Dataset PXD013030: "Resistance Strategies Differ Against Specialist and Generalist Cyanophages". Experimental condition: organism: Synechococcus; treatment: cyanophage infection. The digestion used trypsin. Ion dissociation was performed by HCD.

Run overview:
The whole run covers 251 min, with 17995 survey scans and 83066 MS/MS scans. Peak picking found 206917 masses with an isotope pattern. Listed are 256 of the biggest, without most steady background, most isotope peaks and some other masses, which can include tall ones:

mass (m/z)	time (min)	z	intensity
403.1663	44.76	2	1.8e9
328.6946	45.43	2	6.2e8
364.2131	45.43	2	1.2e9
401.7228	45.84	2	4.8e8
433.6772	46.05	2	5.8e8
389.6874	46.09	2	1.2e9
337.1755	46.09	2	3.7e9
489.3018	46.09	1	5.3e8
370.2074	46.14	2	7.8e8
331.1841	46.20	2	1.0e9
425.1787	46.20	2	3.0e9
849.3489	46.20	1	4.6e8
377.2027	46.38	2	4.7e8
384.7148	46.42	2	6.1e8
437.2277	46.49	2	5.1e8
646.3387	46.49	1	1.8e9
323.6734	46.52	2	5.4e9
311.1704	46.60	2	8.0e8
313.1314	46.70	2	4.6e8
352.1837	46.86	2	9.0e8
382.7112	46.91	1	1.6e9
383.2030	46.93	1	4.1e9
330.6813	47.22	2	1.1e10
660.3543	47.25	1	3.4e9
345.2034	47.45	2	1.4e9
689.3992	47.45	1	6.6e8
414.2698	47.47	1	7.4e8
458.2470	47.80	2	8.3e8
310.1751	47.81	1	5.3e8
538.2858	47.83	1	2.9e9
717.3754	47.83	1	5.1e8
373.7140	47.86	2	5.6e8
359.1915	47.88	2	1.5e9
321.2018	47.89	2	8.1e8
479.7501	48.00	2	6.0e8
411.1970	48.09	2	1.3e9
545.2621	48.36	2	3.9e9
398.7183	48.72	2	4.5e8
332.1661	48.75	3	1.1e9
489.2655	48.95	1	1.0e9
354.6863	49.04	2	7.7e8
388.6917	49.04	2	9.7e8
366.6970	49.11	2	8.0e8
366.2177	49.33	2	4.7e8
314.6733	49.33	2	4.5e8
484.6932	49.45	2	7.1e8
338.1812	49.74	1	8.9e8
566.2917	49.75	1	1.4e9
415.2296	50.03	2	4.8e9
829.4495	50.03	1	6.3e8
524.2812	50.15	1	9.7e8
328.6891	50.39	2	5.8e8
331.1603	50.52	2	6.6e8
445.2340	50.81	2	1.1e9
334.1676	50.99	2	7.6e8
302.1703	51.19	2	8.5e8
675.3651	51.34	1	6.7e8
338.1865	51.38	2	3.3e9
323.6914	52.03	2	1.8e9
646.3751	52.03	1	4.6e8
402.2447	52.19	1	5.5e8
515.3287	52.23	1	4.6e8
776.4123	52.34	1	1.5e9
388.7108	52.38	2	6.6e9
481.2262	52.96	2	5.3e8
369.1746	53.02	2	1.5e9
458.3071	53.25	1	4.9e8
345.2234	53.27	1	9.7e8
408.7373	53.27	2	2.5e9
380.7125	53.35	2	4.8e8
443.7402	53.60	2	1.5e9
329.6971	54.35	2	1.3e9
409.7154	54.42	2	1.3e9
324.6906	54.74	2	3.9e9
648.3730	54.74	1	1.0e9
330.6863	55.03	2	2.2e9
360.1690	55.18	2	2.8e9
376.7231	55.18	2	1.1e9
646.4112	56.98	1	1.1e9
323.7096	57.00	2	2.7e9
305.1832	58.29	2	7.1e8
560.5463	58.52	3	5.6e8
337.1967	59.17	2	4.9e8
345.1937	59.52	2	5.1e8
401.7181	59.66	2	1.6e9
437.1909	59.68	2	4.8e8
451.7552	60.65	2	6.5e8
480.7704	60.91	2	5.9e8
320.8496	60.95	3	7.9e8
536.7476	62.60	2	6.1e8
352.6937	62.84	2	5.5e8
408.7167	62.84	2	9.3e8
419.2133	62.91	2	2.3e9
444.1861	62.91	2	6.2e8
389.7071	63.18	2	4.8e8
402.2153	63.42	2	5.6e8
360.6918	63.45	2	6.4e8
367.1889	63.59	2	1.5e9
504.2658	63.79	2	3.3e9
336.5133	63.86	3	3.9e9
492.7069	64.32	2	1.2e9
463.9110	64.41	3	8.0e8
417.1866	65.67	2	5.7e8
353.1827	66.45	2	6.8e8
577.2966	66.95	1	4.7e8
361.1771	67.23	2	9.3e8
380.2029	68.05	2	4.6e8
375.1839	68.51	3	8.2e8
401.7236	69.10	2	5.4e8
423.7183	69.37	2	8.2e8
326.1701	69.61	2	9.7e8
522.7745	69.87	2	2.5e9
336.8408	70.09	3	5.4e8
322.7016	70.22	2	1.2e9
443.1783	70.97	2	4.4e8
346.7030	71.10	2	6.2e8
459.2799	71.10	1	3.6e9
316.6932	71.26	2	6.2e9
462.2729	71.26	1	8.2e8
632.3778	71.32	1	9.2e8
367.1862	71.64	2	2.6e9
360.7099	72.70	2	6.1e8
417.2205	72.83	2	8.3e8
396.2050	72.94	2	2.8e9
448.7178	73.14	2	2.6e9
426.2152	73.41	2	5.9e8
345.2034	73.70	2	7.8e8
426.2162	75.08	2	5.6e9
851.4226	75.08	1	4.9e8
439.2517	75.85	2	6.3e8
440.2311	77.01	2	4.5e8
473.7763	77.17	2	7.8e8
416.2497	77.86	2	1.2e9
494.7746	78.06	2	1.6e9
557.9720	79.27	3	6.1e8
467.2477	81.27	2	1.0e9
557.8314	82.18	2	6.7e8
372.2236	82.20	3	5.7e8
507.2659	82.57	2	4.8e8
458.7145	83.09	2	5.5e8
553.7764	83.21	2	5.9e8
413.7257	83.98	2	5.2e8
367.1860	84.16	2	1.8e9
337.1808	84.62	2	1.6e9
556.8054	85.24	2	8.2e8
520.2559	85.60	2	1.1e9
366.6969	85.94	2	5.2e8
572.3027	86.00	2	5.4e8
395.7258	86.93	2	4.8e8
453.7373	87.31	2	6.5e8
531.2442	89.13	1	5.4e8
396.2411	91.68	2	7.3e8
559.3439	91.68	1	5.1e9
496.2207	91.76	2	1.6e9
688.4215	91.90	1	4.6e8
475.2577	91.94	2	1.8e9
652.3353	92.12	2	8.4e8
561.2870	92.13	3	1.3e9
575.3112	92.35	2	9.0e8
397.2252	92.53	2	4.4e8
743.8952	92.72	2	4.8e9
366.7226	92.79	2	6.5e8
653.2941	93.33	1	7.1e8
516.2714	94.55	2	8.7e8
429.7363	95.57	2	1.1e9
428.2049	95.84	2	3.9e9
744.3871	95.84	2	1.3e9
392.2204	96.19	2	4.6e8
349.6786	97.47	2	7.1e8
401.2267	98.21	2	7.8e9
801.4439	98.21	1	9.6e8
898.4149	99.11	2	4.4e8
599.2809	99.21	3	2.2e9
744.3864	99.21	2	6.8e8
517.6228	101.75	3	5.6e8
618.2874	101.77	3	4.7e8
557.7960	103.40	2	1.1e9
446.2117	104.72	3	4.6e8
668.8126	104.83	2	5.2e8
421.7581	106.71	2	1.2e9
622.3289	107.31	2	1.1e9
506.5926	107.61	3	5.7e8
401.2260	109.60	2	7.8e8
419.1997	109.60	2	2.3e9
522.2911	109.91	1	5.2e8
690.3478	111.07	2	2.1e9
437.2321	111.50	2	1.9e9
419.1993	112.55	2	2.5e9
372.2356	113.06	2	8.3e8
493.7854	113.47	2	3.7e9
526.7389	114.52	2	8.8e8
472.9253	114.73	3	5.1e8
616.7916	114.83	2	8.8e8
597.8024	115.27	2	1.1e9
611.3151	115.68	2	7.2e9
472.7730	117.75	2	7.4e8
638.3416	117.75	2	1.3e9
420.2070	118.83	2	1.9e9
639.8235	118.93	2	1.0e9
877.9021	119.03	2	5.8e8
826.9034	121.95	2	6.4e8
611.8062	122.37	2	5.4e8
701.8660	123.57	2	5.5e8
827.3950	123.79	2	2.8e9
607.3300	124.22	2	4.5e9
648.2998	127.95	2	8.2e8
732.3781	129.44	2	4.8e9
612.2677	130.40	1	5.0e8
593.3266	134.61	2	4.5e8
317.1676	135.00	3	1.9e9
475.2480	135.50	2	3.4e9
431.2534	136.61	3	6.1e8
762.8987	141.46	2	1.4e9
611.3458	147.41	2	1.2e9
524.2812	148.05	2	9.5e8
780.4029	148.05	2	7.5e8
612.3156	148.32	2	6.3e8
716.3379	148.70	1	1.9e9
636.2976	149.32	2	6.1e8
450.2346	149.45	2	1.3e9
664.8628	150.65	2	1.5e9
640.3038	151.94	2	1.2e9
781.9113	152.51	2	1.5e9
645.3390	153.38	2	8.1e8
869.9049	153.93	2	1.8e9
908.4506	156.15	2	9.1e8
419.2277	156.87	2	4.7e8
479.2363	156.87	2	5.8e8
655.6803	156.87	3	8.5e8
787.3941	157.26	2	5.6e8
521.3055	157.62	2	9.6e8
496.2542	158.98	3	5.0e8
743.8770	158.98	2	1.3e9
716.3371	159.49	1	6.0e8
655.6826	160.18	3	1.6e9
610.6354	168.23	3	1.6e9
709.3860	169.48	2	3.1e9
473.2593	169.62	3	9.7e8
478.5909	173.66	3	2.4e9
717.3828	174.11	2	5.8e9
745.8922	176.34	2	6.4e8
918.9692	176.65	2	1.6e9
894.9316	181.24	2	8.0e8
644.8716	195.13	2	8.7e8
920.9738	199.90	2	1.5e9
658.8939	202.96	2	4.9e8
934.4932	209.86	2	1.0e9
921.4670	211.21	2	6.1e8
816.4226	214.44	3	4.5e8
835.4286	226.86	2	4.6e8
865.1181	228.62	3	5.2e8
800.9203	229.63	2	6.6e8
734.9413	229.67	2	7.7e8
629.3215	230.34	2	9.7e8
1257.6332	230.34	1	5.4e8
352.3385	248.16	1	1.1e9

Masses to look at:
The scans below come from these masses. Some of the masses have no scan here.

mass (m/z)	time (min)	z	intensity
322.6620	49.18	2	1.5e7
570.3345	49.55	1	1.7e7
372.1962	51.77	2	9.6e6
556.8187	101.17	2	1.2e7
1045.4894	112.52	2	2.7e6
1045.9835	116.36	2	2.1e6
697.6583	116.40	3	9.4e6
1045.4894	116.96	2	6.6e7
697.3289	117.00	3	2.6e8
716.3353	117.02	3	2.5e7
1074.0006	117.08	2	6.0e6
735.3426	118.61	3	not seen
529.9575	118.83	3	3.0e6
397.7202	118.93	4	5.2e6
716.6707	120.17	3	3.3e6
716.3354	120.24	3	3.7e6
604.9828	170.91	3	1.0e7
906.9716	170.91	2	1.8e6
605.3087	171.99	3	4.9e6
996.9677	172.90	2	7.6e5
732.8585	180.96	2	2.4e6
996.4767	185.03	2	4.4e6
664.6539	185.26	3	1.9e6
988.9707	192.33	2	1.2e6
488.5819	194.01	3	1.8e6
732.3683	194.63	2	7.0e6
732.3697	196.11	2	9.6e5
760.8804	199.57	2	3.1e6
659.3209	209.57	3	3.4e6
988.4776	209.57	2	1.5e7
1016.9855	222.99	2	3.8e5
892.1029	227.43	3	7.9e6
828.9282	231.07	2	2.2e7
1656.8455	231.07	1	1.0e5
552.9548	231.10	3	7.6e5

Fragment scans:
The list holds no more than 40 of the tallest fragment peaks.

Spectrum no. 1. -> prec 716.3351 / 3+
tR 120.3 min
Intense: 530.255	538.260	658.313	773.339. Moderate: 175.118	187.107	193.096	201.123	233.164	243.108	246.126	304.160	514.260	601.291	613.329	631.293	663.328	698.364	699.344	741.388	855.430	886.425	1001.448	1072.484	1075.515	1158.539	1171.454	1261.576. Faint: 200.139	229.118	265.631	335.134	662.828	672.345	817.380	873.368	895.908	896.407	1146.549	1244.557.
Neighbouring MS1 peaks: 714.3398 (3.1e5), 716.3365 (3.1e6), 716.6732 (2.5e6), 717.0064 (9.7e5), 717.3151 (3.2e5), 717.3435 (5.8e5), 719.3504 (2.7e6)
Assigned peaks: no ion series assigned
Likeliest peptide: none found

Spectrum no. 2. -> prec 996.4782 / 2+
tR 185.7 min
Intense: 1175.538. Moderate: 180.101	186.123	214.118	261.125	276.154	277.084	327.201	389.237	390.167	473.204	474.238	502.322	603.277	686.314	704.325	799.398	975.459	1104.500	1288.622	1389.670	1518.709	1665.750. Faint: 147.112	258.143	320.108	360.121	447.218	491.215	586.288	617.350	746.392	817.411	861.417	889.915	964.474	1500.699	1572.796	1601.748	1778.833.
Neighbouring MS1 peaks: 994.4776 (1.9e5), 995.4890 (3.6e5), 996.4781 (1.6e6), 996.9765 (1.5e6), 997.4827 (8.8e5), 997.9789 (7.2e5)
Assigned peaks:
* 147.112 = y1
* 186.123 = a2
* 214.118 = b2
* 258.143 = y2-H2O
* 261.125 = int(LM[+15.9949])
* 276.154 = y2
* 277.084 = int(M[+15.9949]E)
* 327.201 = b3
* 389.237 = y3
* 390.167 = int(LM[+15.9949]E)
* 474.238 = b4
* 491.215 = int(LM[+15.9949]ET)
* 502.322 = y4
* 603.277 = b5
* 617.350 = y5
* 686.314 = b6-H2O
* 704.325 = b6
* 746.392 = y6
* 799.398 = b7-H2O
* 817.411 = b7
* 861.417 = y7
* 889.915 = y15(2+)
* 964.474 = precursor-CH4SO(2+)
* 975.459 = y8
* 1104.500 = y9
* 1175.538 = y10
* 1288.622 = y11
* 1389.670 = y12
* 1500.699 = y13-H2O
* 1518.709 = y13
* 1601.748 = y14-CH4SO
* 1665.750 = y14
* 1778.833 = y15
Likeliest peptide: NVLM[+15.9949]ETIAENDEDLIEK (very strong, 99%)

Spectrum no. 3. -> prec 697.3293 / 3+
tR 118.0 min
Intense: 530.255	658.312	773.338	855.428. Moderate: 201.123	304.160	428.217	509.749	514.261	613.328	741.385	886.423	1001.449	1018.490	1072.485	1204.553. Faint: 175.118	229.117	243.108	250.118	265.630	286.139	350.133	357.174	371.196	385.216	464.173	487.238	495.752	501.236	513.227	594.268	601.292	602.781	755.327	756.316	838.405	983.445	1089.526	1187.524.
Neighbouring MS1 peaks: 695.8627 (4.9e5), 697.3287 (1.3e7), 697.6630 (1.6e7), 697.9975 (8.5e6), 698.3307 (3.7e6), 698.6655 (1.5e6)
Assigned peaks:
* 175.118 = y1
* 201.123 = int(EV-CO)
* 229.117 = int(EV)
* 243.108 = int(QN)
* 265.630 = y4(2+)
* 286.139 = int(IDG)
* 304.160 = y2
* 350.133 = int(YAD)
* 357.174 = int(EVQ)
* 371.196 = b7(2+)
* 385.216 = b4
* 428.217 = b8(2+)
* 464.173 = int(NYAD)
* 509.749 = b9(2+)
* 513.227 = y4-NH3
* 514.261 = b5
* 530.255 = y4
* 594.268 = b11-NH3(2+)
* 601.292 = y5
* 602.781 = b11(2+)
* 613.328 = b6
* 658.312 = y6
* 741.385 = b7
* 755.327 = y7-H2O
* 756.316 = y7-NH3
* 773.338 = y7
* 838.405 = b8-NH3
* 855.428 = b8
* 886.423 = y8
* 983.445 = y9-H2O
* 1001.449 = y9
* 1018.490 = b9
* 1072.485 = y10
* 1089.526 = b10
* 1187.524 = b11-NH3
* 1204.553 = b11
Likeliest peptide: KGQAEVQNYADIDGAPEER (very strong, 99%)

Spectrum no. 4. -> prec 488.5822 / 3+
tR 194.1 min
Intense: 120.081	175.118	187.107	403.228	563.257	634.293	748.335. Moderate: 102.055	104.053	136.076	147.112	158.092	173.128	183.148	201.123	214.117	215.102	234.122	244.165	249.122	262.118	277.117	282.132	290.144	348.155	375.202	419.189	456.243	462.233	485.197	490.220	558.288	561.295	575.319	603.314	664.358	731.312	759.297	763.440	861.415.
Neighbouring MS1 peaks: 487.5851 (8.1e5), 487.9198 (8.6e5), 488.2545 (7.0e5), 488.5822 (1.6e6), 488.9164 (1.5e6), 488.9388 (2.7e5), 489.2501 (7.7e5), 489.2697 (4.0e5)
Assigned peaks:
* 102.055 = immonium E
* 120.081 = immonium F
* 158.092 = y1-NH3
* 175.118 = y1
* 214.117 = int(AAA)
* 249.122 = a2
* 277.117 = b2
* 282.132 = y4(2+)
* 290.144 = y2
* 348.155 = b3
* 403.228 = y3
* 419.189 = b4
* 462.233 = a5
* 490.220 = b5
* 563.257 = y4
* 575.319 = a6
* 603.314 = b6
* 634.293 = y5
* 731.312 = y6-NH3
* 748.335 = y6
* 861.415 = y7
Likeliest peptide: FEAAALLNAC[+57.0215]LDR (very strong, 99%)

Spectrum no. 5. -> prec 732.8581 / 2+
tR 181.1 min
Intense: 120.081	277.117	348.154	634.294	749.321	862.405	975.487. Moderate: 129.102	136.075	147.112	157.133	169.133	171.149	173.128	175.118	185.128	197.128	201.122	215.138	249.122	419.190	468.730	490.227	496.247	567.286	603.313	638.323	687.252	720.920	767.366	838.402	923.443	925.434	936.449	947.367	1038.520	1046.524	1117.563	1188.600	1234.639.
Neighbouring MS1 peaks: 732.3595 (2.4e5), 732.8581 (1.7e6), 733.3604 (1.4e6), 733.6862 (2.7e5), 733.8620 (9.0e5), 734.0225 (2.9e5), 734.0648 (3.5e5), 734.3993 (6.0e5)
Relative to scan 4, this peptide measures about 0.98 Da heavier. Shared peaks include that scan's b2, b3, b4, b5, b6, y1 and y5. Shifted by that mass: that scan's y6 to 749.321, y7 to 862.405.
Assigned peaks:
* 120.081 = immonium F
* 157.133 = int(AL-CO)
* 175.118 = y1
* 185.128 = int(AL)
* 249.122 = a2
* 277.117 = b2
* 348.154 = b3
* 419.190 = b4
* 490.227 = b5
* 603.313 = b6
* 634.294 = y5
* 749.321 = y6
* 862.405 = y7
* 975.487 = y8
* 1046.524 = y9
* 1117.563 = y10
* 1188.600 = y11
Likeliest peptide: FEAAALLN[+0.9840]AC[+57.0215]LDR (very strong, 99%)

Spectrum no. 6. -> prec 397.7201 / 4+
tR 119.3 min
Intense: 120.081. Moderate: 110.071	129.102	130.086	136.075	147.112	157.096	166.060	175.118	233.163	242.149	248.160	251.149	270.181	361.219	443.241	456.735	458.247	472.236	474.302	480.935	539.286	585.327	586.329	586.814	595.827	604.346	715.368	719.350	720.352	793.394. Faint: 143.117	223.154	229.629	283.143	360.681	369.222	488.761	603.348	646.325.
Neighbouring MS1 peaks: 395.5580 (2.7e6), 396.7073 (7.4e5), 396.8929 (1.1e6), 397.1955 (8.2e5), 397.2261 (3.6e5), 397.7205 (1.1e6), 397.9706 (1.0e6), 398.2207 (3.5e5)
Assigned peaks:
* 110.071 = immonium H
* 120.081 = immonium F
* 129.102 = y1-H2O
* 130.086 = y1-NH3
* 136.075 = immonium Y
* 147.112 = y1
* 223.154 = int(IH-CO)
* 233.163 = a2
* 248.160 = y2
* 251.149 = int(IH)
* 443.241 = y12(3+)
* 480.935 = y13(3+)
* 488.761 = y9(2+)
* 539.286 = y10(2+)
* 586.814 = b10(2+)
* 595.827 = y11(2+)
Likeliest peptide: FIHLTYRPSGPATK (very strong, 99%)
Likely co-fragmented peptide: KVDELELSVR, charge 3, m/z 396.56; its peaks: y1 175.118, y3 361.219, b4 472.236, y4 474.302, b5 585.327, y5 603.348

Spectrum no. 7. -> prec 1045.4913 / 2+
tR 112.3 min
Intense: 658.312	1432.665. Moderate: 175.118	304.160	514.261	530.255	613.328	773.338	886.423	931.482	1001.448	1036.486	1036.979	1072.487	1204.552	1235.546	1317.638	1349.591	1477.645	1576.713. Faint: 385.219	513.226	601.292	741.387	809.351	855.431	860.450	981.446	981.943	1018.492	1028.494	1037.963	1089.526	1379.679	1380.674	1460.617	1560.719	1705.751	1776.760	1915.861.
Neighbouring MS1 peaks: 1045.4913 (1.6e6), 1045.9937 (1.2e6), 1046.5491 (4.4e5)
Same neutral mass as scan 3, at another charge, but 6 min earlier. Shared peaks include that scan's y2, y4, y5, y6, y7, y8, y9 and y10.
Assigned peaks:
* 175.118 = y1
* 304.160 = y2
* 385.219 = b4
* 513.226 = y4-NH3
* 514.261 = b5
* 530.255 = y4
* 601.292 = y5
* 613.328 = b6
* 658.312 = y6
* 741.387 = b7
* 773.338 = y7
* 855.431 = b8
* 886.423 = y8
* 981.446 = y18(2+)
* 981.943 = y18(2+) isotope
* 1001.448 = y9
* 1018.492 = b9
* 1036.486 = precursor-H2O(2+)
* 1036.979 = precursor-NH3(2+)
* 1072.487 = y10
* 1089.526 = b10
* 1204.552 = b11
* 1235.546 = y11
* 1317.638 = b12
* 1349.591 = y12
* 1432.665 = b13
* 1460.617 = y13-NH3
* 1477.645 = y13
* 1560.719 = b15
* 1576.713 = y14
* 1705.751 = y15
* 1915.861 = b18
Likeliest peptide: KGQAEVQNYADIDGAPEER (very strong, 99%)

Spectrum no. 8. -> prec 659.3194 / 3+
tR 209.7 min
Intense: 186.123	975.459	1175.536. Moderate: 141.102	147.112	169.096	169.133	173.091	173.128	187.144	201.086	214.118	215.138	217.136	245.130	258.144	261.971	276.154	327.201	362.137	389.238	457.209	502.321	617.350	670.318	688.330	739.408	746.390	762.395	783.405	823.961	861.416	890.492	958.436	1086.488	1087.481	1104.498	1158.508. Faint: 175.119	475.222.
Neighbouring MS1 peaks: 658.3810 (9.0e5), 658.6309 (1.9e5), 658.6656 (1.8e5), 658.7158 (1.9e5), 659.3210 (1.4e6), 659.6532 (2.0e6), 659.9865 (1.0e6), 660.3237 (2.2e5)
Relative to scan 2, the neutral mass is about 16.01 Da lighter. Shared peaks include that scan's y3, y4, y5, y6, y7, y8, y9 and y10. Moved by the same mass: that scan's b6 to 688.330.
Assigned peaks:
* 147.112 = y1
* 173.091 = int(AE-CO)
* 186.123 = a2
* 187.144 = int(TI-CO)
* 201.086 = int(AE)
* 214.118 = b2
* 215.138 = int(TI)
* 217.136 = int(LM-CO)
* 245.130 = int(LM)
* 258.144 = y2-H2O
* 276.154 = y2
* 327.201 = b3
* 362.137 = int(MET)
* 389.238 = y3
* 475.222 = int(LMET)
* 502.321 = y4
* 617.350 = y5
* 670.318 = b6-H2O
* 688.330 = b6
* 746.390 = y6
* 783.405 = b7-H2O
* 861.416 = y7
* 958.436 = y8-NH3
* 975.459 = y8
* 1086.488 = y9-H2O
* 1087.481 = y9-NH3
* 1104.498 = y9
* 1158.508 = y10-NH3
* 1175.536 = y10
Likeliest peptide: NVLMETIAENDEDLIEK (very strong, 99%)

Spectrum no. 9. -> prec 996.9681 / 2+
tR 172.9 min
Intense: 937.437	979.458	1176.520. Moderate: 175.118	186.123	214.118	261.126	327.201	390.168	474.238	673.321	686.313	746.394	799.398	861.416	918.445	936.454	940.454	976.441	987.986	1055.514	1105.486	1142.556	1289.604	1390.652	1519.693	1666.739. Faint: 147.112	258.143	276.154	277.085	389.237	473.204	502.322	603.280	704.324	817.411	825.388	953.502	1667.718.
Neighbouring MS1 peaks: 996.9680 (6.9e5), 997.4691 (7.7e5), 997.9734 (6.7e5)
Compared with scan 2, this peptide measures about 0.98 Da heavier. Shared peaks include scan 2's b6, b7, y1, y2, y3, y4, y6 and y7. Moved by the same mass: scan 2's y8 to 976.441, y9 to 1105.486, y10 to 1176.520, y11 to 1289.604, y12 to 1390.652.
Assigned peaks:
* 147.112 = y1
* 186.123 = a2
* 214.118 = b2
* 258.143 = y2-H2O
* 261.126 = int(LM[+15.9949])
* 276.154 = y2
* 277.085 = int(M[+15.9949]E)
* 327.201 = b3
* 389.237 = y3
* 390.168 = int(LM[+15.9949]E)
* 474.238 = b4
* 502.322 = y4
* 603.280 = b5
* 686.313 = b6-H2O
* 704.324 = b6
* 746.394 = y6
* 799.398 = b7-H2O
* 817.411 = b7
* 861.416 = y7
* 976.441 = y8
* 1105.486 = y9
* 1176.520 = y10
* 1289.604 = y11
* 1390.652 = y12
* 1519.693 = y13
* 1666.739 = y14
Likeliest peptide: NVLM[+15.9949]ETIAEN[+0.9840]DEDLIEK (very strong, 99%)

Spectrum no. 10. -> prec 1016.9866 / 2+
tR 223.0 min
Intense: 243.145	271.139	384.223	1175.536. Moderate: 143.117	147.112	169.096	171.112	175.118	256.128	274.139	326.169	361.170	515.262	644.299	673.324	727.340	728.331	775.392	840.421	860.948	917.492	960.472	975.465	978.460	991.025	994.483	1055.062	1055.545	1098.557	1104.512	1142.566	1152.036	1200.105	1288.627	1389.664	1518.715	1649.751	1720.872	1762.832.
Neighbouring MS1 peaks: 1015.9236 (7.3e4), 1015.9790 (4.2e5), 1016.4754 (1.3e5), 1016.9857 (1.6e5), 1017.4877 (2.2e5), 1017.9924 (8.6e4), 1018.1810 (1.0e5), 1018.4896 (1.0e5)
Relative to scan 8, the neutral mass is about 57.02 Da heavier. Shared peaks include that scan's y1, y8, y9 and y10. Shifted by that mass: scan 8's b2 to 271.139, b3 to 384.223.
Assigned peaks:
* 147.112 = y1
* 243.145 = a2
* 271.139 = b2
* 384.223 = b3
* 515.262 = b4
* 644.299 = b5
* 727.340 = b6-H2O
* 728.331 = b6-NH3
* 840.421 = b7-H2O
* 975.465 = y8
* 1104.512 = y9
* 1175.536 = y10
* 1288.627 = y11
* 1389.664 = y12
* 1518.715 = y13
* 1649.751 = y14
* 1762.832 = y15
Likeliest peptide: [+57.0215]-NVLMETIAENDEDLIEK (moderate, 65%)

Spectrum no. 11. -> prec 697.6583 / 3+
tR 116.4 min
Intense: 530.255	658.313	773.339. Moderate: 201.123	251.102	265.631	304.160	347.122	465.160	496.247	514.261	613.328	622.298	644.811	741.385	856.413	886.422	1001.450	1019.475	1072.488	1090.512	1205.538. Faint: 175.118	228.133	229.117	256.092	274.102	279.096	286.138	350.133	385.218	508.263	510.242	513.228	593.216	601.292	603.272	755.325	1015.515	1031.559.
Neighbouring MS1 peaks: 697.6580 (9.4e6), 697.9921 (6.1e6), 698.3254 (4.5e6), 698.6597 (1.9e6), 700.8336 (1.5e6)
Compared with scan 7, the neutral mass is about 0.99 Da heavier. Shared peaks include that scan's y2, y4, y5, y6, y7, y8, y9 and y10. Shifted by that mass: scan 7's b8 to 856.413, b9 to 1019.475, b10 to 1090.512, b11 to 1205.538.
Assigned peaks:
* 175.118 = y1
* 201.123 = int(EV-CO)
* 228.133 = int(VQ)
* 229.117 = int(EV)
* 251.102 = int(N[+0.9840]Y-CO)
* 265.631 = y4(2+)
* 279.096 = int(N[+0.9840]Y)
* 286.138 = int(IDG)
* 304.160 = y2
* 350.133 = int(N[+0.9840]YA)
* 385.218 = b4
* 465.160 = int(N[+0.9840]YAD)
* 496.247 = b5-H2O
* 510.242 = b9(2+)
* 513.228 = y4-NH3
* 514.261 = b5
* 530.255 = y4
* 601.292 = y5
* 603.272 = b11(2+)
* 613.328 = b6
* 658.313 = y6
* 741.385 = b7
* 755.325 = y7-H2O
* 773.339 = y7
* 856.413 = b8
* 886.422 = y8
* 1001.450 = y9
* 1019.475 = b9
* 1072.488 = y10
* 1090.512 = b10
* 1205.538 = b11
Likeliest peptide: KGQAEVQN[+0.9840]YADIDGAPEER (very strong, 98%)

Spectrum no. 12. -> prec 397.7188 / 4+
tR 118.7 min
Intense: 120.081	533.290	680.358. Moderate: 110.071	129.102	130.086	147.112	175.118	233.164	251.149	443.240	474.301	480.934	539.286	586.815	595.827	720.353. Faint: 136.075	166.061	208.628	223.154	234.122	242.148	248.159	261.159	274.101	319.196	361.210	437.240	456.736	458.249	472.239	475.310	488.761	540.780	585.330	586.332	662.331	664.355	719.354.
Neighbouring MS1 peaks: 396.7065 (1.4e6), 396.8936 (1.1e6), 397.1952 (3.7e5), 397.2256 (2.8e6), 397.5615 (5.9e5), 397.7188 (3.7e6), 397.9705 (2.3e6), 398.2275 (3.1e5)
The same precursor as scan 6. Recurring here: that scan's b10(2+), y1, y2, y9(2+), y10(2+), y11(2+), y12(3+) and y13(3+).
Assigned peaks:
* 110.071 = immonium H
* 120.081 = immonium F
* 129.102 = y1-H2O
* 130.086 = y1-NH3
* 136.075 = immonium Y
* 147.112 = y1
* 208.628 = y4(2+)
* 223.154 = int(IH-CO)
* 233.164 = a2
* 248.159 = y2
* 251.149 = int(IH)
* 261.159 = b2
* 319.196 = y3
* 443.240 = y12(3+)
* 480.934 = y13(3+)
* 488.761 = y9(2+)
* 539.286 = y10(2+)
* 586.815 = b10(2+)
* 595.827 = y11(2+)
* 664.355 = y12(2+)
Likeliest peptide: FIHLTYRPSGPATK (strong, 90%)

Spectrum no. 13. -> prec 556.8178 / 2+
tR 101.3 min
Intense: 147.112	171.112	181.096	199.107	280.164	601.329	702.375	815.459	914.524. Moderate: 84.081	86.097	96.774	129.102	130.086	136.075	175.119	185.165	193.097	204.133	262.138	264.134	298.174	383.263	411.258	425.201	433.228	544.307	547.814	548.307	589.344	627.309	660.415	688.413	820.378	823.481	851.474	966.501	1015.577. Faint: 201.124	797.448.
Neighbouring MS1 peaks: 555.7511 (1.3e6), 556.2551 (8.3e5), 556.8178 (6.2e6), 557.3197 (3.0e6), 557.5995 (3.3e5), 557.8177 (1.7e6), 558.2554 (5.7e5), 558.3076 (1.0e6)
Assigned peaks:
* 84.081 = immonium K-NH3
* 86.097 = immonium L/I
* 129.102 = y1-H2O
* 130.086 = y1-NH3
* 147.112 = y1
* 171.112 = a2
* 181.096 = b2-H2O
* 199.107 = b2
* 201.124 = int(TV)
* 204.133 = y2
* 280.164 = b3-H2O
* 298.174 = b3
* 383.263 = a4
* 411.258 = b4
* 544.307 = y6
* 547.814 = precursor-H2O(2+)
* 548.307 = precursor-NH3(2+)
* 601.329 = y7
* 702.375 = y8
* 797.448 = y9-H2O
* 815.459 = y9
* 914.524 = y10
* 1015.577 = y11
Likeliest peptide: PTVLTGPSGVGK (very strong, 99%)

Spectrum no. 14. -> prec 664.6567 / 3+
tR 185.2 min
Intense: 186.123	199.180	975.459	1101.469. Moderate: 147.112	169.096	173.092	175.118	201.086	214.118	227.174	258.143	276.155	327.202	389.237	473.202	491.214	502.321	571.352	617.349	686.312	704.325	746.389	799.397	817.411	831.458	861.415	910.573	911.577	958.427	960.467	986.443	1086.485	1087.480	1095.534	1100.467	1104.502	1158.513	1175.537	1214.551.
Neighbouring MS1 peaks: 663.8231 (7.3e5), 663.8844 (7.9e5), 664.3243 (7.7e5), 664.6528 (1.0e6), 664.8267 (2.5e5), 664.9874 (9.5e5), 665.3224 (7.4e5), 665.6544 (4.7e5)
Same neutral mass as scan 2, in a different charge state and at about the same time. Shared peaks include that scan's y3, y4, y5, y6, y7, y8, y9 and y10.
Assigned peaks:
* 147.112 = y1
* 173.092 = int(AE-CO)
* 186.123 = a2
* 199.180 = int(LI-CO)
* 201.086 = int(AE)
* 214.118 = b2
* 227.174 = int(LI)
* 258.143 = y2-H2O
* 276.155 = y2
* 327.202 = b3
* 389.237 = y3
* 491.214 = int(LM[+15.9949]ET)
* 502.321 = y4
* 617.349 = y5
* 686.312 = b6-H2O
* 704.325 = b6
* 746.389 = y6
* 799.397 = b7-H2O
* 817.411 = b7
* 861.415 = y7
* 958.427 = y8-NH3
* 975.459 = y8
* 1086.485 = y9-H2O
* 1087.480 = y9-NH3
* 1104.502 = y9
* 1158.513 = y10-NH3
* 1175.537 = y10
Likeliest peptide: NVLM[+15.9949]ETIAENDEDLIEK (strong, 90%)

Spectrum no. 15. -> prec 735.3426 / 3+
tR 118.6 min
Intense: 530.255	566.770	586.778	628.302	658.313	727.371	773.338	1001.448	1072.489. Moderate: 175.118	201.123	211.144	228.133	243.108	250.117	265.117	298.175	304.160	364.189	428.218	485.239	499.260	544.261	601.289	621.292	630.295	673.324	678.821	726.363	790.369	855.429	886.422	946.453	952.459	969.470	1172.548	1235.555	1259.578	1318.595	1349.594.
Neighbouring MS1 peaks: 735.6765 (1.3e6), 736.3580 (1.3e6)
Assigned peaks:
* 175.118 = y1
* 228.133 = int(VQ)
* 243.108 = int(QN)
* 304.160 = y2
* 364.189 = b6(2+)
* 428.218 = b3
* 485.239 = b8(2+)
* 499.260 = b4
* 530.255 = y4
* 566.770 = b9(2+)
* 601.289 = y5
* 628.302 = b5
* 658.313 = y6
* 727.371 = b6
* 773.338 = y7
* 855.429 = b7
* 886.422 = y8
* 969.470 = b8
* 1001.448 = y9
* 1072.489 = y10
* 1235.555 = y11
* 1318.595 = b11
* 1349.594 = y12
Likeliest peptide: K[+114.0317]GQAEVQNYADIDGAPEER (very weak, 35%)

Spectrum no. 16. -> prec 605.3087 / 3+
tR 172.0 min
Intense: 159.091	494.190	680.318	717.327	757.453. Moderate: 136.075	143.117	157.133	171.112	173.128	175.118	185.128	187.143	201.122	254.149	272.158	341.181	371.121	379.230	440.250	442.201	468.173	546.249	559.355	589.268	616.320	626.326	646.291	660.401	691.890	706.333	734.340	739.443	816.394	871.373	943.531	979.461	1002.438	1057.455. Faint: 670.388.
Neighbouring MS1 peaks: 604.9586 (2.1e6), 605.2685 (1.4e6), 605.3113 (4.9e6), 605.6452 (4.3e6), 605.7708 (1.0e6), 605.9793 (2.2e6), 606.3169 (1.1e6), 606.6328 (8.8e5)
Assigned peaks:
* 143.117 = a2
* 159.091 = immonium W
* 171.112 = b2
* 175.118 = y1
* 254.149 = b3-H2O
* 272.158 = b3
* 706.333 = y13-H2O(2+)
* 1002.438 = y8
Likeliest peptide: GITITAAAISTSWN[+0.9840]NHR (very weak, 20%); alternatively GITITAAAISTSWNN[+0.9840]HR (very weak, 10%)
Same sequence; the site is what is uncertain.

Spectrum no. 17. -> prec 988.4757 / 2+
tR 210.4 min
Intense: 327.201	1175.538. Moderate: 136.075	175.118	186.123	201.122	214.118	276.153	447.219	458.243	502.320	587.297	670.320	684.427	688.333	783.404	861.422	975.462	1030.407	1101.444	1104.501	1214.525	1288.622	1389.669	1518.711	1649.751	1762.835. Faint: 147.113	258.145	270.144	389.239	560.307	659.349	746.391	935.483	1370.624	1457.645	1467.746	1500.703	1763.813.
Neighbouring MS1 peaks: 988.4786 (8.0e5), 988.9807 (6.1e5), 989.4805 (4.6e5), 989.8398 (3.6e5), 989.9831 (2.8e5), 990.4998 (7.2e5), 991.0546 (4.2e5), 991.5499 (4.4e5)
Same neutral mass as scan 8, in a different charge state. Shared peaks include scan 8's y2, y3, y4, y6, y7, y8, y9 and y10.
Assigned peaks:
* 147.113 = y1
* 186.123 = a2
* 214.118 = b2
* 258.145 = y2-H2O
* 276.153 = y2
* 327.201 = b3
* 389.239 = y3
* 458.243 = b4
* 502.320 = y4
* 670.320 = b6-H2O
* 688.333 = b6
* 746.391 = y6
* 783.404 = b7-H2O
* 861.422 = y7
* 975.462 = y8
* 1104.501 = y9
* 1175.538 = y10
* 1288.622 = y11
* 1389.669 = y12
* 1500.703 = y13-H2O
* 1518.711 = y13
* 1649.751 = y14
* 1762.835 = y15
Likeliest peptide: NVLMETIAENDEDLIEK (very strong, 99%)

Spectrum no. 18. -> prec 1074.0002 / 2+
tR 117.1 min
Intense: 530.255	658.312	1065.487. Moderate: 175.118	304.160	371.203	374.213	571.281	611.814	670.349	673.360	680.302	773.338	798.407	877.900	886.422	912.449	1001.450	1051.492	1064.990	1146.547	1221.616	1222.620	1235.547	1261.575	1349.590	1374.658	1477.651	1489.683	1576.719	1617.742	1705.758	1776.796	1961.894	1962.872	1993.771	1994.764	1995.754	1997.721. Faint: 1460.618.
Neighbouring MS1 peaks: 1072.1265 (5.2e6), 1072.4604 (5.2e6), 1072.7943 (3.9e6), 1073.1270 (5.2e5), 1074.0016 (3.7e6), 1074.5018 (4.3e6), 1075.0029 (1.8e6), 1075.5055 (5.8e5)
Assigned peaks:
* 175.118 = y1
* 304.160 = y2
* 371.203 = b3
* 530.255 = y4
* 571.281 = b5
* 658.312 = y6
* 670.349 = b6
* 773.338 = y7
* 798.407 = b7
* 886.422 = y8
* 912.449 = b8
* 1001.450 = y9
* 1064.990 = precursor-H2O(2+)
* 1065.487 = precursor-NH3(2+)
* 1146.547 = b10
* 1235.547 = y11
* 1261.575 = b11
* 1349.590 = y12
* 1374.658 = b12
* 1460.618 = y13-NH3
* 1477.651 = y13
* 1489.683 = b13
* 1576.719 = y14
* 1617.742 = b15
* 1705.758 = y15
* 1776.796 = y16
Likeliest peptide: K[+57.0215]GQAEVQNYADIDGAPEER (weak, 50%); alternatively [+57.0215]-KGQAEVQNYADIDGAPEER (very weak, 25%)
Same sequence; the site is what is uncertain.

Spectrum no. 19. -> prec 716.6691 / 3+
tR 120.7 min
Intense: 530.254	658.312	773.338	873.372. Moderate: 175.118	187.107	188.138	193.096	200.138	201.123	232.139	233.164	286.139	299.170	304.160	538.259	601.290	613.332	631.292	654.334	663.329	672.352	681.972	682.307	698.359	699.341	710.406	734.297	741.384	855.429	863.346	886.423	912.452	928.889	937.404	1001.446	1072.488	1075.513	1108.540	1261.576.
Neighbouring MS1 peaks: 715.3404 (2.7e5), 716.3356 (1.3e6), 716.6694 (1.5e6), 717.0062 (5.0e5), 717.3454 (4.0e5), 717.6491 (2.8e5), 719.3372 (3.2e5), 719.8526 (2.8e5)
Assigned peaks: no ion series assigned
Likeliest peptide: none found

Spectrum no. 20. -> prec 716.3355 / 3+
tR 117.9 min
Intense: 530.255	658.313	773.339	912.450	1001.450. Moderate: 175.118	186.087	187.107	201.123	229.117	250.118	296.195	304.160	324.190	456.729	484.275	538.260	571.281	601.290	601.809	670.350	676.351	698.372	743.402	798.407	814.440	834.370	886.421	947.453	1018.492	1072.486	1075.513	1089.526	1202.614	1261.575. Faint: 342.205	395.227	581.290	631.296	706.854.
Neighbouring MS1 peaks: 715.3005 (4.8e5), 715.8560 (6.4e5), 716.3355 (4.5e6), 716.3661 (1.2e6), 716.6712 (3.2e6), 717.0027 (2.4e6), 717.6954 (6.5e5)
Assigned peaks:
* 175.118 = y1
* 186.087 = int(GQ)
* 201.123 = int(EV-CO)
* 229.117 = int(EV)
* 304.160 = y2
* 456.729 = b8(2+)
* 530.255 = y4
* 538.260 = b9(2+)
* 571.281 = b5
* 601.290 = y5
* 631.296 = b11(2+)
* 658.313 = y6
* 670.350 = b6
* 773.339 = y7
* 798.407 = b7
* 886.421 = y8
* 912.450 = b8
* 1001.450 = y9
* 1072.486 = y10
* 1075.513 = b9
* 1261.575 = b11
Likeliest peptide: K[+57.0215]GQAEVQNYADIDGAPEER (weak, 45%); alternatively [+57.0215]-KGQAEVQNYADIDGAPEER (very weak, 20%); alternatively KGQAE[+57.0215]VQNYADIDGAPEER (very weak, 10%)
Same sequence; the site is what is uncertain.

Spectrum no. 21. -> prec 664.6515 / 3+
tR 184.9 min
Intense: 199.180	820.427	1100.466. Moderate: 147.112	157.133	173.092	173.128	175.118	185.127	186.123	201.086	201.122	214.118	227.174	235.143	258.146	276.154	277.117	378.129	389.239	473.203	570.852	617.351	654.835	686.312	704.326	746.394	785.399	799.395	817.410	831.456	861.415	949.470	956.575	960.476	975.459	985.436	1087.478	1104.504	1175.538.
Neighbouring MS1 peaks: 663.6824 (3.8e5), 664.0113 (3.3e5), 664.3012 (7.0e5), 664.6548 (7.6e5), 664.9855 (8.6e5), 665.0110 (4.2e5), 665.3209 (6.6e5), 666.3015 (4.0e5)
The same neutral mass as scan 2, at another charge. Shared peaks include that scan's y2, y3, y5, y6, y7, y8, y9 and y10.
Assigned peaks:
* 147.112 = y1
* 157.133 = int(IA-CO)
* 173.092 = int(AE-CO)
* 185.127 = int(IA)
* 186.123 = a2
* 199.180 = int(LI-CO)
* 201.086 = int(AE)
* 214.118 = b2
* 227.174 = int(LI)
* 258.146 = y2-H2O
* 276.154 = y2
* 378.129 = int(M[+15.9949]ET)
* 389.239 = y3
* 617.351 = y5
* 686.312 = b6-H2O
* 704.326 = b6
* 746.394 = y6
* 799.395 = b7-H2O
* 817.410 = b7
* 861.415 = y7
* 975.459 = y8
* 1087.478 = y9-NH3
* 1104.504 = y9
* 1175.538 = y10
Likeliest peptide: NVLM[+15.9949]ETIAENDEDLIEK (very strong, 99%)

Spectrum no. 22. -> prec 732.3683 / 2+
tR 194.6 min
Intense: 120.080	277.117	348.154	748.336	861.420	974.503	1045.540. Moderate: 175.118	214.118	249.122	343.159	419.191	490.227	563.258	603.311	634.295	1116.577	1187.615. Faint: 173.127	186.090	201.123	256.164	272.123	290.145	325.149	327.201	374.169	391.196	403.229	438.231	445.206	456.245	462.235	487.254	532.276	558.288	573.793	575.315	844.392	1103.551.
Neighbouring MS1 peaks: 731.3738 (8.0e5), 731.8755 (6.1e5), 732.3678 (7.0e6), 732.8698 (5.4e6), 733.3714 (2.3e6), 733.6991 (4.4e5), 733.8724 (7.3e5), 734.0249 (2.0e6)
The same neutral mass as scan 4, at another charge. The peaks in common include scan 4's b6, y1, y2, y3, y4, y5, y6 and y7.
Assigned peaks:
* 120.080 = immonium F
* 175.118 = y1
* 214.118 = int(AAA)
* 249.122 = a2
* 256.164 = int(AAL)
* 272.123 = int(EAA)
* 277.117 = b2
* 290.145 = y2
* 327.201 = int(AAAL)
* 343.159 = int(EAAA)
* 348.154 = b3
* 391.196 = a4
* 403.229 = y3
* 419.191 = b4
* 462.235 = a5
* 490.227 = b5
* 563.258 = y4
* 575.315 = a6
* 603.311 = b6
* 634.295 = y5
* 748.336 = y6
* 844.392 = y7-NH3
* 861.420 = y7
* 974.503 = y8
* 1045.540 = y9
* 1116.577 = y10
* 1187.615 = y11
Likeliest peptide: FEAAALLNAC[+57.0215]LDR (very strong, 99%)

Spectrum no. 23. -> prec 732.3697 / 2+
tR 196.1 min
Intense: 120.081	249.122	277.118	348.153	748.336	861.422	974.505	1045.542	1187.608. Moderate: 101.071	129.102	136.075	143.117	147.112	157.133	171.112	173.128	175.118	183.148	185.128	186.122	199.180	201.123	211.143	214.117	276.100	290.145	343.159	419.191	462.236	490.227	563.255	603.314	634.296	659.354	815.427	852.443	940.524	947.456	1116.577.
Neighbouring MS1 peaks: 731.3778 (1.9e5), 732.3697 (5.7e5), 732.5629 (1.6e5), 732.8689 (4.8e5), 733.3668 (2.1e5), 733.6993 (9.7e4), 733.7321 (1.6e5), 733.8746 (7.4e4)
Same neutral mass as scan 4, at another charge, but 2 min later. The peaks in common include scan 4's b5, b6, y1, y2, y4, y5, y6 and y7.
Assigned peaks:
* 120.081 = immonium F
* 157.133 = int(AL-CO)
* 175.118 = y1
* 185.128 = int(AL)
* 214.117 = int(AAA)
* 249.122 = a2
* 277.118 = b2
* 290.145 = y2
* 343.159 = int(EAAA)
* 348.153 = b3
* 419.191 = b4
* 462.236 = a5
* 490.227 = b5
* 563.255 = y4
* 603.314 = b6
* 634.296 = y5
* 748.336 = y6
* 861.422 = y7
* 974.505 = y8
* 1045.542 = y9
* 1116.577 = y10
* 1187.608 = y11
Likeliest peptide: FEAAALLNAC[+57.0215]LDR (very strong, 99%)

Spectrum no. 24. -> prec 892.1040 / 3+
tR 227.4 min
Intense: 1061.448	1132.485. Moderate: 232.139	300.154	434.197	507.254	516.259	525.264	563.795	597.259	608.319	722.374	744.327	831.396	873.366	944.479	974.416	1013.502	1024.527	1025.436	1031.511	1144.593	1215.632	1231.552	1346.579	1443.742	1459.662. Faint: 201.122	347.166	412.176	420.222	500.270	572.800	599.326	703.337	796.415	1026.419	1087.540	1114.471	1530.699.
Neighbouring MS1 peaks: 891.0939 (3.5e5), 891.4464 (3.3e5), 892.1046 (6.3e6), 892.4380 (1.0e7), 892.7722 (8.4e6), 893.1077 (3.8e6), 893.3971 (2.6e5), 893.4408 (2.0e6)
Assigned peaks:
* 201.122 = int(IS)
* 232.139 = y2
* 300.154 = int(ALD)
* 347.166 = y3
* 420.222 = b4
* 434.197 = y4
* 507.254 = b10-H2O(2+)
* 516.259 = b10(2+)
* 525.264 = int(PGEQI)
* 563.795 = b11-H2O(2+)
* 572.800 = b11(2+)
* 597.259 = y5
* 608.319 = b12(2+)
* 703.337 = b7
* 722.374 = b14(2+)
* 744.327 = y6
* 831.396 = b8
* 873.366 = y7
* 944.479 = b9
* 974.416 = y8
* 1013.502 = b10-H2O
* 1031.511 = b10
* 1061.448 = y9
* 1114.471 = y10-H2O
* 1132.485 = y10
* 1144.593 = b11
* 1215.632 = b12
* 1231.552 = y11
* 1346.579 = y12
* 1443.742 = b14
* 1459.662 = y13
* 1530.699 = y14
Likeliest peptide: AGYKPGEQISLALDVASTEFYSDGR (very strong, 99%)

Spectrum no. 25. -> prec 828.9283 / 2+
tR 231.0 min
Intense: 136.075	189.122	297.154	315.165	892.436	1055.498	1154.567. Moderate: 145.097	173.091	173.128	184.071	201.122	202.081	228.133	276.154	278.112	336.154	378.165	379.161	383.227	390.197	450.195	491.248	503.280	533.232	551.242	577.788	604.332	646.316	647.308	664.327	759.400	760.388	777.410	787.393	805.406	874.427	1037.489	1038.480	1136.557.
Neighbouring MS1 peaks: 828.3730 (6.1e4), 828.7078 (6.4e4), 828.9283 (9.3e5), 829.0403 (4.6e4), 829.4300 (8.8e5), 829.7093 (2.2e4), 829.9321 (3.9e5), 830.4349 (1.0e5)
Assigned peaks:
* 136.075 = immonium Y
* 145.097 = a2
* 173.091 = b2
* 173.128 = int(SL-CO)
* 184.071 = int(NS-H2O)
* 189.122 = y2
* 201.122 = int(SL)
* 202.081 = int(NS)
* 228.133 = int(IN)
* 276.154 = y3
* 278.112 = int(YN)
* 297.154 = int(INS-H2O)
* 315.165 = int(INS)
* 336.154 = b3
* 378.165 = int(DYV)
* 379.161 = int(YNT)
* 390.197 = y4
* 450.195 = b4
* 491.248 = int(LDYV)
* 503.280 = y5
* 533.232 = b5-H2O
* 551.242 = b5
* 646.316 = b6-H2O
* 664.327 = b6
* 759.400 = b7-H2O
* 760.388 = b7-NH3
* 777.410 = b7
* 874.427 = b8-H2O
* 892.436 = b8
* 1037.489 = b9-H2O
* 1038.480 = b9-NH3
* 1055.498 = b9
* 1136.557 = b10-H2O
* 1154.567 = b10
Likeliest peptide: TAYNTLLDYVINSLG (very strong, 99%)

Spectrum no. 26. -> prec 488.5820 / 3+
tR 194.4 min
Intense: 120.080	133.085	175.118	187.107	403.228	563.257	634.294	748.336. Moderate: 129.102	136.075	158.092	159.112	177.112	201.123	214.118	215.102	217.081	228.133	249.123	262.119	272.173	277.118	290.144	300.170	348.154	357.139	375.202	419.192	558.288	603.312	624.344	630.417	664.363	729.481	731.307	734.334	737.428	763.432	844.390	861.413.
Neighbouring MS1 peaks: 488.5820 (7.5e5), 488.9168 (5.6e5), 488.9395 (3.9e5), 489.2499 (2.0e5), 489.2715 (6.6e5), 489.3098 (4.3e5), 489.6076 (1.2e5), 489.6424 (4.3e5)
Same precursor as scan 4 and at about the same time. Recurring here: scan 4's b6, y1, y2, y3, y4, y5, y6 and y7.
Assigned peaks:
* 120.080 = immonium F
* 158.092 = y1-NH3
* 175.118 = y1
* 214.118 = int(AAA)
* 228.133 = int(LN)
* 249.123 = a2
* 277.118 = b2
* 290.144 = y2
* 348.154 = b3
* 403.228 = y3
* 419.192 = b4
* 563.257 = y4
* 603.312 = b6
* 634.294 = y5
* 731.307 = y6-NH3
* 748.336 = y6
* 844.390 = y7-NH3
* 861.413 = y7
Likeliest peptide: FEAAALLNAC[+57.0215]LDR (very strong, 99%)

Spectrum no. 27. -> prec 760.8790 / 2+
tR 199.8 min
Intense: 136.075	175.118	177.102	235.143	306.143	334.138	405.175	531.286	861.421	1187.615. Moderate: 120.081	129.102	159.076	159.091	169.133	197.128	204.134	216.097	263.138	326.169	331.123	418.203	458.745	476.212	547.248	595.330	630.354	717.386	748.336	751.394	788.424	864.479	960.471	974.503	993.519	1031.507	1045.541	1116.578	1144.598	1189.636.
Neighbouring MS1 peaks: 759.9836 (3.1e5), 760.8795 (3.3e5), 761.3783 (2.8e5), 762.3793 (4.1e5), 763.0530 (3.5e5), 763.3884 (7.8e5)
Compared with scan 23, the neutral mass is about 57.02 Da heavier. Recurring here: scan 23's y1, y6, y7, y8, y9, y10 and y11. Moved by the same mass: that scan's b2 to 334.138, b3 to 405.175, b4 to 476.212, b5 to 547.248.
Assigned peaks:
* 120.081 = immonium F
* 175.118 = y1
* 177.102 = a1
* 306.143 = a2
* 334.138 = b2
* 405.175 = b3
* 476.212 = b4
* 547.248 = b5
* 748.336 = y6
* 861.421 = y7
* 974.503 = y8
* 1045.541 = y9
* 1116.578 = y10
* 1187.615 = y11
Likeliest peptide: [+57.0215]-FEAAALLNAC[+57.0215]LDR (moderate, 70%)

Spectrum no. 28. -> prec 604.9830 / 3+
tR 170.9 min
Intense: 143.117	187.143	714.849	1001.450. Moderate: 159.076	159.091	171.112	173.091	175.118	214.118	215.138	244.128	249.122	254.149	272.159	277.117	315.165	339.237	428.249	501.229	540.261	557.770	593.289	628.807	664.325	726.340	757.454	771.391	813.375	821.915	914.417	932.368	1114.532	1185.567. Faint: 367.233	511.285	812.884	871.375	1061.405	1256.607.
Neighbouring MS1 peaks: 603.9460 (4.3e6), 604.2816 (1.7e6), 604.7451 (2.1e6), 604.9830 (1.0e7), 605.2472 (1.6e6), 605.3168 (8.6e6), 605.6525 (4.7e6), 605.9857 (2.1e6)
Assigned peaks:
* 143.117 = a2
* 159.091 = immonium W
* 171.112 = b2
* 173.091 = int(TA)
* 175.118 = y1
* 187.143 = int(IT-CO)
* 214.118 = int(AAA)
* 215.138 = int(IT)
* 244.128 = int(TAA)
* 254.149 = b3-H2O
* 272.159 = b3
* 315.165 = int(TAAA)
* 367.233 = b4-H2O
* 501.229 = y8(2+)
* 540.261 = y4
* 557.770 = y9(2+)
* 593.289 = y10(2+)
* 628.807 = y11(2+)
* 664.325 = y12(2+)
* 714.849 = y13(2+)
* 726.340 = y5
* 771.391 = y14(2+)
* 813.375 = y6
* 821.915 = y15(2+)
* 914.417 = y7
* 1001.450 = y8
* 1114.532 = y9
* 1185.567 = y10
* 1256.607 = y11
Likeliest peptide: GITITAAAISTSWNNHR (very strong, 99%)

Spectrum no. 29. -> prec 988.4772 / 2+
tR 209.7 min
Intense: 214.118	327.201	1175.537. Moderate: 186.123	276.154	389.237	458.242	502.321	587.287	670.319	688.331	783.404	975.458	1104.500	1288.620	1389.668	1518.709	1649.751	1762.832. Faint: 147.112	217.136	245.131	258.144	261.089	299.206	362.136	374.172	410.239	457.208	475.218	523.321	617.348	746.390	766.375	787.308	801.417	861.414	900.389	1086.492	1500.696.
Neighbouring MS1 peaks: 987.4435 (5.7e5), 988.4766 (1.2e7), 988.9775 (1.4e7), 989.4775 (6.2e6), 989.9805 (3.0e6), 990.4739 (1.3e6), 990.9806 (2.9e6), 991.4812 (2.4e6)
Same precursor as scan 17. The peaks in common include that scan's y8, y9, y10, y11, y12, y13, y14 and y15.
Assigned peaks:
* 147.112 = y1
* 186.123 = a2
* 214.118 = b2
* 217.136 = int(LM-CO)
* 245.131 = int(LM)
* 258.144 = y2-H2O
* 261.089 = int(ME)
* 276.154 = y2
* 299.206 = a3
* 327.201 = b3
* 362.136 = int(MET)
* 374.172 = int(LME)
* 389.237 = y3
* 458.242 = b4
* 475.218 = int(LMET)
* 502.321 = y4
* 587.287 = b5
* 617.348 = y5
* 670.319 = b6-H2O
* 688.331 = b6
* 746.390 = y6
* 783.404 = b7-H2O
* 801.417 = b7
* 861.414 = y7
* 975.458 = y8
* 1086.492 = y9-H2O
* 1104.500 = y9
* 1175.537 = y10
* 1288.620 = y11
* 1389.668 = y12
* 1500.696 = y13-H2O
* 1518.709 = y13
* 1649.751 = y14
* 1762.832 = y15
Likeliest peptide: NVLMETIAENDEDLIEK (very strong, 99%)

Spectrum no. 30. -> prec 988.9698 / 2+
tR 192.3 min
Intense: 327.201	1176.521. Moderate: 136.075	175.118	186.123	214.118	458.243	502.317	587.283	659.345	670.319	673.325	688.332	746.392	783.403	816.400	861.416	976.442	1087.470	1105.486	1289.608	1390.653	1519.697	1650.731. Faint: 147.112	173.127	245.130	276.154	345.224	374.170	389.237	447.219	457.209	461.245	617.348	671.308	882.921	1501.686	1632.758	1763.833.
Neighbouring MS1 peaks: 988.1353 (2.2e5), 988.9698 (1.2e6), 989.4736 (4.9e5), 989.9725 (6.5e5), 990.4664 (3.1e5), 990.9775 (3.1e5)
Relative to scan 29, the neutral mass is about 0.99 Da heavier. Shared peaks include that scan's b6, y1, y2, y3, y4, y5, y6 and y7. Moved by the same mass: scan 29's y8 to 976.442, y9 to 1105.486, y10 to 1176.521, y11 to 1289.608, y12 to 1390.653.
Assigned peaks:
* 147.112 = y1
* 186.123 = a2
* 214.118 = b2
* 245.130 = int(LM)
* 276.154 = y2
* 327.201 = b3
* 389.237 = y3
* 458.243 = b4
* 502.317 = y4
* 587.283 = b5
* 617.348 = y5
* 670.319 = b6-H2O
* 671.308 = b6-NH3
* 688.332 = b6
* 746.392 = y6
* 783.403 = b7-H2O
* 861.416 = y7
* 976.442 = y8
* 1087.470 = y9-H2O
* 1105.486 = y9
* 1176.521 = y10
* 1289.608 = y11
* 1390.653 = y12
* 1501.686 = y13-H2O
* 1519.697 = y13
* 1650.731 = y14
* 1763.833 = y15
Likeliest peptide: NVLMETIAEN[+0.9840]DEDLIEK (very strong, 99%)

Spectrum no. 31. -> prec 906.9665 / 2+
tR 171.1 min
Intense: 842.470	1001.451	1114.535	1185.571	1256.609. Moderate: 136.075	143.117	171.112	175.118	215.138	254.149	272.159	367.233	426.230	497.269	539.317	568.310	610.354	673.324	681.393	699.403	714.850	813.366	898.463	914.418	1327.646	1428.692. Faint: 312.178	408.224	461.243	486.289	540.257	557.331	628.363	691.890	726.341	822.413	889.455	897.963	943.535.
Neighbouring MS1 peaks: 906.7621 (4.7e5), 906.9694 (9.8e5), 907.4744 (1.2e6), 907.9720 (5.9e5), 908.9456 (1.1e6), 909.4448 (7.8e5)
Same neutral mass as scan 28, at another charge and at about the same time. The peaks in common include scan 28's y5, y6, y7, y8, y9, y10, y11 and y13(2+).
Assigned peaks:
* 143.117 = a2
* 171.112 = b2
* 175.118 = y1
* 215.138 = int(IT)
* 254.149 = b3-H2O
* 272.159 = b3
* 312.178 = y2
* 367.233 = b4-H2O
* 486.289 = b5
* 539.317 = b6-H2O
* 540.257 = y4
* 557.331 = b6
* 610.354 = b7-H2O
* 628.363 = b7
* 681.393 = b8-H2O
* 699.403 = b8
* 714.850 = y13(2+)
* 726.341 = y5
* 813.366 = y6
* 897.963 = precursor-H2O(2+)
* 898.463 = precursor-H2O(2+) isotope
* 914.418 = y7
* 1001.451 = y8
* 1114.535 = y9
* 1185.571 = y10
* 1256.609 = y11
* 1327.646 = y12
* 1428.692 = y13
Likeliest peptide: GITITAAAISTSWNNHR (very strong, 99%)

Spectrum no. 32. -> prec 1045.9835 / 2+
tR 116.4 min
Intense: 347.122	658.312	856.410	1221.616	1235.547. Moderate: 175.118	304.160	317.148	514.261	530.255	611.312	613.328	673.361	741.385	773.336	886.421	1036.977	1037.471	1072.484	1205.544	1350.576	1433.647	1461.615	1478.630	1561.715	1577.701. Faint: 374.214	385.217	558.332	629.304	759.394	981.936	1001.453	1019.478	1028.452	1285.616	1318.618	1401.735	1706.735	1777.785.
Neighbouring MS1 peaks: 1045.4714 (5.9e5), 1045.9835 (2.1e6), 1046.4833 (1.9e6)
Same neutral mass as scan 11, at another charge and at about the same time. Recurring here: that scan's y1, y2, y4, y6, y7, y8, y9 and y10.
Assigned peaks:
* 175.118 = y1
* 304.160 = y2
* 385.217 = b4
* 514.261 = b5
* 530.255 = y4
* 613.328 = b6
* 658.312 = y6
* 741.385 = b7
* 773.336 = y7
* 856.410 = b8
* 886.421 = y8
* 981.936 = y18(2+)
* 1001.453 = y9
* 1019.478 = b9
* 1036.977 = precursor-H2O(2+)
* 1037.471 = precursor-NH3(2+)
* 1072.484 = y10
* 1205.544 = b11
* 1235.547 = y11
* 1318.618 = b12
* 1350.576 = y12
* 1433.647 = b13
* 1461.615 = y13-NH3
* 1478.630 = y13
* 1561.715 = b15
* 1577.701 = y14
* 1706.735 = y15
* 1777.785 = y16
Likeliest peptide: KGQAEVQN[+0.9840]YADIDGAPEER (very strong, 99%)

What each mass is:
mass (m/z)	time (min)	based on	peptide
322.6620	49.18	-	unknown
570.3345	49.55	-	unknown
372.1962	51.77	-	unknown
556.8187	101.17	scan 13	PTVLTGPSGVGK
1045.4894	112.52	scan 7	KGQAEVQNYADIDGAPEER
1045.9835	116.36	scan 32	KGQAEVQN[+0.9840]YADIDGAPEER
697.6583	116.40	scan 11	KGQAEVQN[+0.9840]YADIDGAPEER
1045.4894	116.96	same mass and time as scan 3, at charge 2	KGQAEVQNYADIDGAPEER
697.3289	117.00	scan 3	KGQAEVQNYADIDGAPEER
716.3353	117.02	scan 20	K[+57.0215]GQAEVQNYADIDGAPEER (only a guess)
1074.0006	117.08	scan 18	K[+57.0215]GQAEVQNYADIDGAPEER (only a guess)
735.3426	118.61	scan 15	K[+114.0317]GQAEVQNYADIDGAPEER (only a guess)
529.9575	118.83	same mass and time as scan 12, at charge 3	FIHLTYRPSGPATK
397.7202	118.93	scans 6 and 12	FIHLTYRPSGPATK
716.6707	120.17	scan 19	unknown
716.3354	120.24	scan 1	unknown
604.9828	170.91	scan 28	GITITAAAISTSWNNHR
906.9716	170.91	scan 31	GITITAAAISTSWNNHR
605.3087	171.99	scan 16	GITITAAAISTSWN[+0.9840]NHR (only a guess)
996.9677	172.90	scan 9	NVLM[+15.9949]ETIAEN[+0.9840]DEDLIEK
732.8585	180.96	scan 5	FEAAALLN[+0.9840]AC[+57.0215]LDR
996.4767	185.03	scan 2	NVLM[+15.9949]ETIAENDEDLIEK
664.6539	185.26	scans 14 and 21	NVLM[+15.9949]ETIAENDEDLIEK
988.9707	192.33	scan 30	NVLMETIAEN[+0.9840]DEDLIEK
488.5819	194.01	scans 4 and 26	FEAAALLNAC[+57.0215]LDR
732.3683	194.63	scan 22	FEAAALLNAC[+57.0215]LDR
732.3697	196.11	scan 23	FEAAALLNAC[+57.0215]LDR
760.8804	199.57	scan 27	[+57.0215]-FEAAALLNAC[+57.0215]LDR (uncertain)
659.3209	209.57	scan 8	NVLMETIAENDEDLIEK
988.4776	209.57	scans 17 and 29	NVLMETIAENDEDLIEK
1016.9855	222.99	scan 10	[+57.0215]-NVLMETIAENDEDLIEK (uncertain)
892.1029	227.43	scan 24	AGYKPGEQISLALDVASTEFYSDGR
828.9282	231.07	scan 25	TAYNTLLDYVINSLG
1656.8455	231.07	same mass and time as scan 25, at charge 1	TAYNTLLDYVINSLG
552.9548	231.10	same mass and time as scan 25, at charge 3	TAYNTLLDYVINSLG